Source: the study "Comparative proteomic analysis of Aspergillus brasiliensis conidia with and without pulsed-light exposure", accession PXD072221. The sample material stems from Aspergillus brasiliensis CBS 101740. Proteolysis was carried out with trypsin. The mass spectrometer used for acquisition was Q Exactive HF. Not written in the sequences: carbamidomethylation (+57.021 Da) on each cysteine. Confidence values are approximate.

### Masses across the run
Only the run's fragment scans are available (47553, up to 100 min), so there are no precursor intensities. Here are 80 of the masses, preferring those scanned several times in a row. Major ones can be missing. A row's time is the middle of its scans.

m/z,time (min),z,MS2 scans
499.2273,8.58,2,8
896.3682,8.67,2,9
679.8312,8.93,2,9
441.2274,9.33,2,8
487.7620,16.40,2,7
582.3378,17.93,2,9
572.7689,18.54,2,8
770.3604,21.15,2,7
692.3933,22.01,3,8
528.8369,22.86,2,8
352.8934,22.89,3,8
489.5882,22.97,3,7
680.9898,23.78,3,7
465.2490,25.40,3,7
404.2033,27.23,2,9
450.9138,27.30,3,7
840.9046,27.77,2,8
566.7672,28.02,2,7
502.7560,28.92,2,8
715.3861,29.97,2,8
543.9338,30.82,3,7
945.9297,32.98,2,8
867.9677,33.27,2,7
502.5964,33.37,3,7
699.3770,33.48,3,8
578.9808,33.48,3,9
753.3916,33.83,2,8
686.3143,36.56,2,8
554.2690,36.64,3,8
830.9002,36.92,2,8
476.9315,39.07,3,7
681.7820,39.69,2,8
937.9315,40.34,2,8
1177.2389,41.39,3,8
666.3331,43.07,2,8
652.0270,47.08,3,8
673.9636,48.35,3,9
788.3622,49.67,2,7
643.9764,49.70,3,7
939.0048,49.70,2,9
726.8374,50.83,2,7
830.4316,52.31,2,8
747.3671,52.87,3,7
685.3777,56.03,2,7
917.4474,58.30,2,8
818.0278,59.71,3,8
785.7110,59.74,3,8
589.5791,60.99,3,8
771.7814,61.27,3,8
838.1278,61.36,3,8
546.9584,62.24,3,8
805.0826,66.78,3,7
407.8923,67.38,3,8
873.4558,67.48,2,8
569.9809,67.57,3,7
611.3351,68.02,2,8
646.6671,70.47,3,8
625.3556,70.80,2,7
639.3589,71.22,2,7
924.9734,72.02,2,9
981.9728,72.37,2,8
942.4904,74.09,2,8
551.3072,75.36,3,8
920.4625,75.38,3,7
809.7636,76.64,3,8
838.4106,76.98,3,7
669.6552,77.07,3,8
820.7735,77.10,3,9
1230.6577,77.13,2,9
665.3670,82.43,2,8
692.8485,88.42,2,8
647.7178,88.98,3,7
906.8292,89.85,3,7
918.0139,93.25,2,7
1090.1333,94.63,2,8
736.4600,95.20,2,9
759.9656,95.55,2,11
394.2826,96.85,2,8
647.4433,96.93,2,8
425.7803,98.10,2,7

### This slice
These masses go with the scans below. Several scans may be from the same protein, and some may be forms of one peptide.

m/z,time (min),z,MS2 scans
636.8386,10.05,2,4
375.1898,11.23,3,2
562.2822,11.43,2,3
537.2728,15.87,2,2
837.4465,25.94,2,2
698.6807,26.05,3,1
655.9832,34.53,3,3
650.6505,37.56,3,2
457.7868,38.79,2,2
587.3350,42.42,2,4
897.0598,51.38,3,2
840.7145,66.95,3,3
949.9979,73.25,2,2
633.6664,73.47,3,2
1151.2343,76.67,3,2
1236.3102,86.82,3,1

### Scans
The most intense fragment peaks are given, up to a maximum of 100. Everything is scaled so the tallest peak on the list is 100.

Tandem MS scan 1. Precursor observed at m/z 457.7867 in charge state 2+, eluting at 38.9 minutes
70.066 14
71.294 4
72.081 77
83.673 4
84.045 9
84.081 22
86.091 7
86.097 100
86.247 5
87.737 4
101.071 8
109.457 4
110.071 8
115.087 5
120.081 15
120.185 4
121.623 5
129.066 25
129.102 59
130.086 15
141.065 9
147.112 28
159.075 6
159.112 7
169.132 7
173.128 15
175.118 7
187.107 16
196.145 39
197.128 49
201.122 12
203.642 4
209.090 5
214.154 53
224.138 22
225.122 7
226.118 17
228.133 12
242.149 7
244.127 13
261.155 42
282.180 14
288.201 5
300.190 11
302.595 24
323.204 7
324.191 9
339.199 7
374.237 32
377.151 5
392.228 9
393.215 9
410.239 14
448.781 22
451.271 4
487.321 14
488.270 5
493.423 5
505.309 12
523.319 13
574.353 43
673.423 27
Annotation:
147.112: y1
261.155: y2
374.237: y3
487.321: y4
574.353: y5
673.423: y6
242.149: b2
129.102: y1-H2O
130.086: y1-NH3
244.127: y2-NH3
224.138: b2-H2O
225.122: b2-NH3
323.204: b3-H2O
324.191: b3-NH3
410.239: b4-H2O
523.319: b5-H2O
101.071: a1
214.154: a2
448.781: p-H2O 2+
159.112: int. VS-CO
173.128: int. SI-CO
187.107: int. VS
201.122: int. SI
228.133: int. LN
282.180: int. IVS-H2O
300.190: int. IVS
72.081: imm V
84.045: imm Q-NH3
84.081: imm K-NH3
86.097: imm L/I
Best candidate: QIVSILNK
Reliability: almost certain
Protein: Nephrocystin 3-like N-terminal domain-containing protein (ASPBRDRAFT_211648, A0A1L9U3L0)

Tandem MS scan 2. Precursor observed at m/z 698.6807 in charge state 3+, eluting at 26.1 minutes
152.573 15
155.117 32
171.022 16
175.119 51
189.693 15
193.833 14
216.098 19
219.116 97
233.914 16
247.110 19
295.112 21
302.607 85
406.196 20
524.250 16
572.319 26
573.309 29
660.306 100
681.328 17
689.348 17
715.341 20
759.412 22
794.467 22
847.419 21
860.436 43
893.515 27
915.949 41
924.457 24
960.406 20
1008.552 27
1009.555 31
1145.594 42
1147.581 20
Annotation:
794.467: y6
893.515: y7
1008.552: y8
1145.594: y9
573.309: y9 2+
759.412: y13 2+
860.436: y15 2+
924.457: y16 2+
247.110: b2
915.949: y16-NH3 2+
219.116: a2
1009.555: y8 M+1
Best candidate: M(ox)VQSDTASIHDVTVQYRK
Reliability: highly likely
Protein: Nephrocystin 3-like N-terminal domain-containing protein (ASPBRDRAFT_211648, A0A1L9U3L0)

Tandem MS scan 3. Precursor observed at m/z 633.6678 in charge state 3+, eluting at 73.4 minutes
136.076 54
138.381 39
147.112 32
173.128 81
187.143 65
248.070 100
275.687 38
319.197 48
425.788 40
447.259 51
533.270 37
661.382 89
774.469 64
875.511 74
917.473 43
Annotation:
147.112: y1
319.197: y3
447.259: y4
661.382: y6
774.469: y7
875.511: y8
248.070: b2
Best candidate: SCISLFGSTATITIQATK
Reliability: highly likely
Protein: Nephrocystin 3-like N-terminal domain-containing protein (ASPBRDRAFT_211648, A0A1L9U3L0)

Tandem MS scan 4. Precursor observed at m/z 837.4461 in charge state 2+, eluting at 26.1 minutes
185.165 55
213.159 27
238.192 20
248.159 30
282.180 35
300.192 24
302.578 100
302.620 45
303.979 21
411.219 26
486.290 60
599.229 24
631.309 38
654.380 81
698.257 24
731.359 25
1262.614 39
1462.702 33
Annotation:
248.159: y2
411.219: y3
631.309: y10 2+
731.359: y12 2+
213.159: b2
300.192: b3
282.180: b3-H2O
185.165: a2
Best candidate: VISIHQDKLNDYTK
Reliability: highly likely
Protein: Nephrocystin 3-like N-terminal domain-containing protein (ASPBRDRAFT_211648, A0A1L9U3L0)

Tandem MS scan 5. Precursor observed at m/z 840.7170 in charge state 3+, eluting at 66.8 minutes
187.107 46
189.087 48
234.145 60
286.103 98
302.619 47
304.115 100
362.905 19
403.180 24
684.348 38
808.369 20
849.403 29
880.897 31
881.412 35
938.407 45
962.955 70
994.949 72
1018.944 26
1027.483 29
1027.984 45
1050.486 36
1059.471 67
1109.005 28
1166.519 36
Annotation:
234.145: y2
684.348: y12 2+
880.897: y15 2+
938.407: y16 2+
994.949: y17 2+
1059.471: y18 2+
1109.005: y19 2+
1166.519: y20 2+
189.087: b2
304.115: b3
403.180: b4
962.955: y17-CH4SO 2+
286.103: b3-H2O
Best candidate: STDVEIDYDDIRATLDTM(ox)SESK
Reliability: highly likely
Protein: Nephrocystin 3-like N-terminal domain-containing protein (ASPBRDRAFT_211648, A0A1L9U3L0)

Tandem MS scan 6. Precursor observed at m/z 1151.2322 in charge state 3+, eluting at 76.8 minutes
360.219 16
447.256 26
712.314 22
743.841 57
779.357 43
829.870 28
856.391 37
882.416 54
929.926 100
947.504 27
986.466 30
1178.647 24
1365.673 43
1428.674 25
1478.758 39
Annotation:
360.219: y4
447.256: y5
947.504: y10
1365.673: y14
1478.758: y15
712.314: b6
882.416: b8
743.841: b13 2+
779.357: b14 2+
829.870: b15 2+
929.926: b17 2+
986.466: b18 2+
856.391: b16-H2O 2+
Best candidate: RGETHMAVSM(ox)LQEATAEILSTETSATQLSAAAK via the M+2 peak
Reliability: highly likely
Protein: Nephrocystin 3-like N-terminal domain-containing protein (ASPBRDRAFT_211648, A0A1L9U3L0)

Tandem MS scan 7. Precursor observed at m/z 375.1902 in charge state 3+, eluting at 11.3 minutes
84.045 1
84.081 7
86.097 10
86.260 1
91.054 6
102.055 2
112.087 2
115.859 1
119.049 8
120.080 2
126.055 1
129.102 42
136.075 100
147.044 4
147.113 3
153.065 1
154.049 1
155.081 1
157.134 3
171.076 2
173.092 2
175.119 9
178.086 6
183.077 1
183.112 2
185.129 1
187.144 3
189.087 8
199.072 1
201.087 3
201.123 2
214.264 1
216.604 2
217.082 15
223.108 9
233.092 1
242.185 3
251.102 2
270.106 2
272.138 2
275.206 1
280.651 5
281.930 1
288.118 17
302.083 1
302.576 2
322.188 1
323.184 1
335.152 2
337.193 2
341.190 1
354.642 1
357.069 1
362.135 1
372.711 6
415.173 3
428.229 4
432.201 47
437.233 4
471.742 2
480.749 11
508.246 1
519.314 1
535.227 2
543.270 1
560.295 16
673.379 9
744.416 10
Annotation:
175.119: y1
335.152: y2
432.201: y3
216.604: y3 2+
560.295: y4
280.651: y4 2+
673.379: y5
337.193: y5 2+
744.416: y6
372.711: y6 2+
437.233: y7 2+
480.749: y8 2+
251.102: b2
415.173: y3-NH3
543.270: y4-NH3
272.138: y4-NH3 2+
428.229: y7-H2O 2+
471.742: y8-H2O 2+
233.092: b2-H2O
362.135: b3-H2O
223.108: a2
157.134: int. AL-CO
173.092: int. EA-CO
183.077: int. EA-H2O
185.129: int. AL
189.087: int. SE-CO
199.072: int. SE-H2O
201.087: int. EA
217.082: int. SE
242.185: int. LK
270.106: int. SEA-H2O
288.118: int. SEA
84.045: imm E-H2O
84.081: imm K-NH3
86.097: imm L/I
102.055: imm E
112.087: imm R-NH3
136.075: imm Y
Best candidate: YSEALKPCR
Reliability: almost certain
Protein: Nephrocystin 3-like N-terminal domain-containing protein (ASPBRDRAFT_211648, A0A1L9U3L0)

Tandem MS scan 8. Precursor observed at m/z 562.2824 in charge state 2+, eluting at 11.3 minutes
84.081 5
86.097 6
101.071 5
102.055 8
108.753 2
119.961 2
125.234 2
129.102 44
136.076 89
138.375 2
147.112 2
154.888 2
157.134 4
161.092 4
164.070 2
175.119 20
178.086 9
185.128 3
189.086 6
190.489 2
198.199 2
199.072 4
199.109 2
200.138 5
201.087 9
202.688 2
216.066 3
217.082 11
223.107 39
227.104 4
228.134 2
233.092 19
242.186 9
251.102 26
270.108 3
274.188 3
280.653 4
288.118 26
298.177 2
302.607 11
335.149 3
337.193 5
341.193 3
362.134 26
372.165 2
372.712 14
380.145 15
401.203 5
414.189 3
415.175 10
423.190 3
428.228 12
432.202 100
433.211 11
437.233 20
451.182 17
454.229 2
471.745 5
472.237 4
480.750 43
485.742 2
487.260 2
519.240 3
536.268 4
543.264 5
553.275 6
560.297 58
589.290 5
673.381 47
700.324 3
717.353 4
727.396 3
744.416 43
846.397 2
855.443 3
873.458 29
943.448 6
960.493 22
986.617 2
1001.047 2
Same neutral mass as scan 7, in a different charge state and at about the same time. Shared peaks include that scan's y4, y4 2+, y5, y5 2+, y6, y6 2+, y7 2+ and y8 2+.
Annotation:
175.119: y1
335.149: y2
432.202: y3
560.297: y4
280.653: y4 2+
673.381: y5
337.193: y5 2+
744.416: y6
372.712: y6 2+
873.458: y7
437.233: y7 2+
960.493: y8
480.750: y8 2+
251.102: b2
380.145: b3
451.182: b4
414.189: y3-H2O
415.175: y3-NH3
543.264: y4-NH3
727.396: y6-NH3
855.443: y7-H2O
428.228: y7-H2O 2+
471.745: y8-H2O 2+
472.237: y8-NH3 2+
233.092: b2-H2O
362.134: b3-H2O
223.107: a2
423.190: a4
553.275: p-H2O 2+
157.134: int. AL-CO
185.128: int. AL
189.086: int. SE-CO
199.072: int. SE-H2O
201.087: int. EA
217.082: int. SE
242.186: int. LK
270.108: int. SEA-H2O
288.118: int. SEA
401.203: int. SEAL
84.081: imm K-NH3
86.097: imm L/I
102.055: imm E
136.076: imm Y
Best candidate: YSEALKPCR
Reliability: almost certain
Protein: Nephrocystin 3-like N-terminal domain-containing protein (ASPBRDRAFT_211648, A0A1L9U3L0)

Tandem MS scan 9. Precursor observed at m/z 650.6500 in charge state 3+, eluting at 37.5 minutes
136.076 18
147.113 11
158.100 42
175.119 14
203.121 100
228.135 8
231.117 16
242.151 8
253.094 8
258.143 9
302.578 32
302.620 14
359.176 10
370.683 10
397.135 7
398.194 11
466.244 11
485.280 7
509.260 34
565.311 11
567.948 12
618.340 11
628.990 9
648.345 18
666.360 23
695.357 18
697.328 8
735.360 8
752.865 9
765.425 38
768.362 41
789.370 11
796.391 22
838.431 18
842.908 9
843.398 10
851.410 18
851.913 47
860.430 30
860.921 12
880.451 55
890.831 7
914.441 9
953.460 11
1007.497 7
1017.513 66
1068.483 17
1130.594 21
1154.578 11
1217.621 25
Annotation:
175.119: y1
466.244: y3
565.311: y4
666.360: y5
765.425: y6
880.451: y7
1017.513: y8
509.260: y8 2+
1130.594: y9
1217.621: y10
695.357: y12 2+
752.865: y13 2+
796.391: y14 2+
860.430: y15 2+
231.117: b2
359.176: b3
648.345: y5-H2O
851.410: y15-H2O 2+
851.913: y15-NH3 2+
203.121: a2
228.135: int. VQ
253.094: int. HD
136.076: imm Y
Best candidate: MVQSDTASIHDVTVQYR
Reliability: almost certain
Protein: Nephrocystin 3-like N-terminal domain-containing protein (ASPBRDRAFT_211648, A0A1L9U3L0)

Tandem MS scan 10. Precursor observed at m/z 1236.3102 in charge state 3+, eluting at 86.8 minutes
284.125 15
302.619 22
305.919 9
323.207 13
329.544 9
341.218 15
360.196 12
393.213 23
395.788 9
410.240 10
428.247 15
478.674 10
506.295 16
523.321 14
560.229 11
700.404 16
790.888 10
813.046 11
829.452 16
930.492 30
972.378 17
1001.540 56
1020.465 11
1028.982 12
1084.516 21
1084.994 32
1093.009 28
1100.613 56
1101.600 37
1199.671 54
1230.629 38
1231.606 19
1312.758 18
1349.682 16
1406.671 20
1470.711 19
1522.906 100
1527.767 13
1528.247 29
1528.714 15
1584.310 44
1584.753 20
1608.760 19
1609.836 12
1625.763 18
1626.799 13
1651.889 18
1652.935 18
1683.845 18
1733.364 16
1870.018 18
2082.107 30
Annotation:
360.196: y3
700.404: y6
829.452: y7
930.492: y8
1001.540: y9
1100.613: y10
1199.671: y11
1312.758: y12
1522.906: y14
1870.018: y17
2082.107: y19
1683.845: y30 2+
1733.364: y31 2+
341.218: b3
428.247: b4
506.295: b9 2+
1625.763: b14
1093.009: b19 2+
1101.600: y20-NH3 2+
1231.606: y22-H2O 2+
323.207: b3-H2O
410.240: b4-H2O
523.321: b5-H2O
1470.711: b13-H2O
1608.760: b14-NH3
1084.516: b19-NH3 2+
1230.629: p-NH3 3+
284.125: int. PDA
560.229: int. PDAFE
Best candidate: QIVSILNKDSETCHPDAFEPLLVVATELLNQGR
Reliability: highly likely
Protein: Nephrocystin 3-like N-terminal domain-containing protein (ASPBRDRAFT_211648, A0A1L9U3L0)

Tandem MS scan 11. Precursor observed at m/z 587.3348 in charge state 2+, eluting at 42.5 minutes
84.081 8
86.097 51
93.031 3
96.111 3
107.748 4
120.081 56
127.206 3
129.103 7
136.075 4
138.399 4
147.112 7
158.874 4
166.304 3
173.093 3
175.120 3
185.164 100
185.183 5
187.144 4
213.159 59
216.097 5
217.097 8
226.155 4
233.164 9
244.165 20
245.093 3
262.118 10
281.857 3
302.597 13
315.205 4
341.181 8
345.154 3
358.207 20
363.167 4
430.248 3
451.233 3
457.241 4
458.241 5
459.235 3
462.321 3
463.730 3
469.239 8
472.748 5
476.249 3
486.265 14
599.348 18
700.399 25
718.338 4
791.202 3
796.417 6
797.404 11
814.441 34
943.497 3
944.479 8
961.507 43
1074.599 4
Annotation:
147.112: y1
244.165: y2
358.207: y3
486.265: y4
599.348: y5
700.399: y6
814.441: y7
961.507: y8
1074.599: y9
213.159: b2
129.103: y1-H2O
226.155: y2-H2O
341.181: y3-NH3
469.239: y4-NH3
943.497: y8-H2O
944.479: y8-NH3
472.748: y8-NH3 2+
457.241: b4-NH3
185.164: a2
216.097: int. NT
262.118: int. FN
345.154: int. FNT-H2O
363.167: int. FNT
476.249: int. LFNT
84.081: imm K-NH3
86.097: imm L/I
120.081: imm F
Best candidate: VLFNTLQNPK
Reliability: almost certain
Protein: Nephrocystin 3-like N-terminal domain-containing protein (ASPBRDRAFT_211648, A0A1L9U3L0)

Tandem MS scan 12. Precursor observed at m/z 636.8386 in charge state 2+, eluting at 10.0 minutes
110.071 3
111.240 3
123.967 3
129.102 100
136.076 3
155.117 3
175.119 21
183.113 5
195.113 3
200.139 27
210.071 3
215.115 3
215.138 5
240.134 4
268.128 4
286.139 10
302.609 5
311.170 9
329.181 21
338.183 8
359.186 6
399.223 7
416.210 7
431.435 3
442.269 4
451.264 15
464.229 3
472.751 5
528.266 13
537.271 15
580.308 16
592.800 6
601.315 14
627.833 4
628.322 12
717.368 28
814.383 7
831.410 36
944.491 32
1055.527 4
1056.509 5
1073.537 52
Annotation:
175.119: y1
338.183: y2
451.264: y3
580.308: y4
717.368: y5
359.186: y5 2+
831.410: y6
416.210: y6 2+
944.491: y7
472.751: y7 2+
1073.537: y8
537.271: y8 2+
601.315: y9 2+
200.139: b2
329.181: b3
442.269: b4
814.383: y6-NH3
1055.527: y8-H2O
1056.509: y8-NH3
528.266: y8-H2O 2+
592.800: y9-NH3 2+
183.113: b2-NH3
311.170: b3-H2O
627.833: p-H2O 2+
628.322: p-NH3 2+
110.071: imm H
136.076: imm Y
Best candidate: AKELNHELYR
Reliability: almost certain
Protein: Nephrocystin 3-like N-terminal domain-containing protein (ASPBRDRAFT_211648, A0A1L9U3L0)

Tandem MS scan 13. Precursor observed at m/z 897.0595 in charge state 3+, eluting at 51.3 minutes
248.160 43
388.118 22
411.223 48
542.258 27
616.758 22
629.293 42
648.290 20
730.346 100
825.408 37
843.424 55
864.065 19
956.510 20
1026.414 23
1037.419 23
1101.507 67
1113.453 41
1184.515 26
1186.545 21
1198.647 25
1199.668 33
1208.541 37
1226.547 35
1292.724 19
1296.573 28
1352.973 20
Annotation:
248.160: y2
411.223: y3
542.258: y4
629.293: y5
730.346: y6
843.424: y7
1101.507: y9
1026.414: b9
1113.453: b10
1226.547: b11
825.408: y7-H2O
1208.541: b11-H2O
648.290: b12-H2O 2+
Best candidate: STQGWAHEESLSQM(ox)EEITSMYTK
Reliability: highly likely
Protein: Nephrocystin 3-like N-terminal domain-containing protein (ASPBRDRAFT_211648, A0A1L9U3L0)

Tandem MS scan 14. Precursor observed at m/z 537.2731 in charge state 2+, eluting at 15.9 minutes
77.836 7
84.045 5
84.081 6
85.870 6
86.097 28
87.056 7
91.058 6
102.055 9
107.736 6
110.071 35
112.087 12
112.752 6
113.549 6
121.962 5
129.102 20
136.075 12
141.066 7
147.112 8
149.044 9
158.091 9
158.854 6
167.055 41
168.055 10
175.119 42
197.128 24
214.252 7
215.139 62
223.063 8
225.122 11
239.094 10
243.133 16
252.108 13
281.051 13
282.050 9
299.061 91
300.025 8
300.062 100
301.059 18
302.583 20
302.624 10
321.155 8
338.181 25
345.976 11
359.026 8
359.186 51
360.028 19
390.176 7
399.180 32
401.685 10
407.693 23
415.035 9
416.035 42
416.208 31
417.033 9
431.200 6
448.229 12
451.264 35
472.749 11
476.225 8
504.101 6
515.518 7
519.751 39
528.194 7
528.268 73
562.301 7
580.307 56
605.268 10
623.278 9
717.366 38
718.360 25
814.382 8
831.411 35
Relative to scan 12, the neutral mass is about 199.13 Da lighter. The peaks in common include scan 12's y2, y3, y4, y5, y5 2+, y6, y6 2+ and y7 2+. Shifted by that mass: scan 12's b4 to 243.133 (b2 here).
Annotation:
175.119: y1
338.181: y2
451.264: y3
580.307: y4
717.366: y5
359.186: y5 2+
831.411: y6
416.208: y6 2+
472.749: y7 2+
243.133: b2
623.278: b5
158.091: y1-NH3
321.155: y2-NH3
562.301: y4-H2O
814.382: y6-NH3
407.693: y6-NH3 2+
225.122: b2-H2O
476.225: b4-H2O
605.268: b5-H2O
102.055: a1
215.139: a2
528.268: p-H2O 2+
252.108: int. NH
84.045: imm E-H2O
86.097: imm L/I
87.056: imm N
110.071: imm H
112.087: imm R-NH3
136.075: imm Y
Best candidate: ELNHELYR
Reliability: almost certain
Protein: Nephrocystin 3-like N-terminal domain-containing protein (ASPBRDRAFT_211648, A0A1L9U3L0)

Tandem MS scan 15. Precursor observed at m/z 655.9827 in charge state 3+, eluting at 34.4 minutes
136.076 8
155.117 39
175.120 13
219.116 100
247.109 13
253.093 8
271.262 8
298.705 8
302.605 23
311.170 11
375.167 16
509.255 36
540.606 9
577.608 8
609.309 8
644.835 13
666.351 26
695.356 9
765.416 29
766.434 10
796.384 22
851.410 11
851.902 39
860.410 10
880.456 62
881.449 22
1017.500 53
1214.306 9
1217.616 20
Against scan 9, this peptide measures about 16.00 Da heavier. The peaks in common include that scan's y6, y7, y8, y8 2+, y10, y12 2+, y14 2+ and y15 2+. Shifted by that mass: scan 9's b2 to 247.109, b3 to 375.167.
Annotation:
175.120: y1
666.351: y5
765.416: y6
880.456: y7
1017.500: y8
509.255: y8 2+
1217.616: y10
609.309: y10 2+
644.835: y11 2+
695.356: y12 2+
796.384: y14 2+
860.410: y15 2+
247.109: b2
375.167: b3
851.410: y15-H2O 2+
851.902: y15-NH3 2+
311.170: b3-CH4SO
219.116: a2
253.093: int. HD
136.076: imm Y
Best candidate: M(ox)VQSDTASIHDVTVQYR
Reliability: almost certain
Protein: Nephrocystin 3-like N-terminal domain-containing protein (ASPBRDRAFT_211648, A0A1L9U3L0)

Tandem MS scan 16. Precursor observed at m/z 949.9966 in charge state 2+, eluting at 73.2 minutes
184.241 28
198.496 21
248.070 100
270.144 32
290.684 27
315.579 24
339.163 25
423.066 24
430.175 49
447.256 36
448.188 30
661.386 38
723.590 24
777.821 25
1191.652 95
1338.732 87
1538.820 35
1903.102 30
Same neutral mass as scan 3, in a different charge state and at about the same time. The peaks in common include that scan's b2, y4 and y6.
Annotation:
447.256: y4
661.386: y6
1191.652: y12
1338.732: y13
1538.820: y15
248.070: b2
448.188: b4
430.175: b4-H2O
Best candidate: SCISLFGSTATITIQATK
Reliability: highly likely
Protein: Nephrocystin 3-like N-terminal domain-containing protein (ASPBRDRAFT_211648, A0A1L9U3L0)

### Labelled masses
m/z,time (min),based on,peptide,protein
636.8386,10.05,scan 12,AKELNHELYR,Nephrocystin 3-like N-terminal domain-containing protein (A0A1L9U3L0)
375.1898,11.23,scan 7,YSEALKPCR,Nephrocystin 3-like N-terminal domain-containing protein (A0A1L9U3L0)
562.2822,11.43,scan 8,YSEALKPCR,Nephrocystin 3-like N-terminal domain-containing protein (A0A1L9U3L0)
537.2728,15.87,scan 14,ELNHELYR,Nephrocystin 3-like N-terminal domain-containing protein (A0A1L9U3L0)
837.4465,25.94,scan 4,VISIHQDKLNDYTK,Nephrocystin 3-like N-terminal domain-containing protein (A0A1L9U3L0)
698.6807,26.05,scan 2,M(ox)VQSDTASIHDVTVQYRK,Nephrocystin 3-like N-terminal domain-containing protein (A0A1L9U3L0)
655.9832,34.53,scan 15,M(ox)VQSDTASIHDVTVQYR,Nephrocystin 3-like N-terminal domain-containing protein (A0A1L9U3L0)
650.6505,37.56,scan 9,MVQSDTASIHDVTVQYR,Nephrocystin 3-like N-terminal domain-containing protein (A0A1L9U3L0)
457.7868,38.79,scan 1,QIVSILNK,Nephrocystin 3-like N-terminal domain-containing protein (A0A1L9U3L0)
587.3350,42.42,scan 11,VLFNTLQNPK,Nephrocystin 3-like N-terminal domain-containing protein (A0A1L9U3L0)
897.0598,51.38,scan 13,STQGWAHEESLSQM(ox)EEITSMYTK,Nephrocystin 3-like N-terminal domain-containing protein (A0A1L9U3L0)
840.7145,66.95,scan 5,STDVEIDYDDIRATLDTM(ox)SESK,Nephrocystin 3-like N-terminal domain-containing protein (A0A1L9U3L0)
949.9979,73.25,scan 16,SCISLFGSTATITIQATK,Nephrocystin 3-like N-terminal domain-containing protein (A0A1L9U3L0)
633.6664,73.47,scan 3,SCISLFGSTATITIQATK,Nephrocystin 3-like N-terminal domain-containing protein (A0A1L9U3L0)
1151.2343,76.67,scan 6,RGETHMAVSM(ox)LQEATAEILSTETSATQLSAAAK via the M+2 peak,Nephrocystin 3-like N-terminal domain-containing protein (A0A1L9U3L0)
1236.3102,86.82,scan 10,QIVSILNKDSETCHPDAFEPLLVVATELLNQGR,Nephrocystin 3-like N-terminal domain-containing protein (A0A1L9U3L0)

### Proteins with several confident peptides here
- Scans 1, 2, 3, 4, 5, 6, 7, 8, 9, 10, 11, 12, 13, 14, 15 and 16: 13 peptides of Nephrocystin 3-like N-terminal domain-containing protein (ASPBRDRAFT_211648, A0A1L9U3L0). These scans cover residues 1240-1253, 1285-1336, 1360-1395, 1423-1444, 1477-1532 and 1547-1556 of its 2059 residues.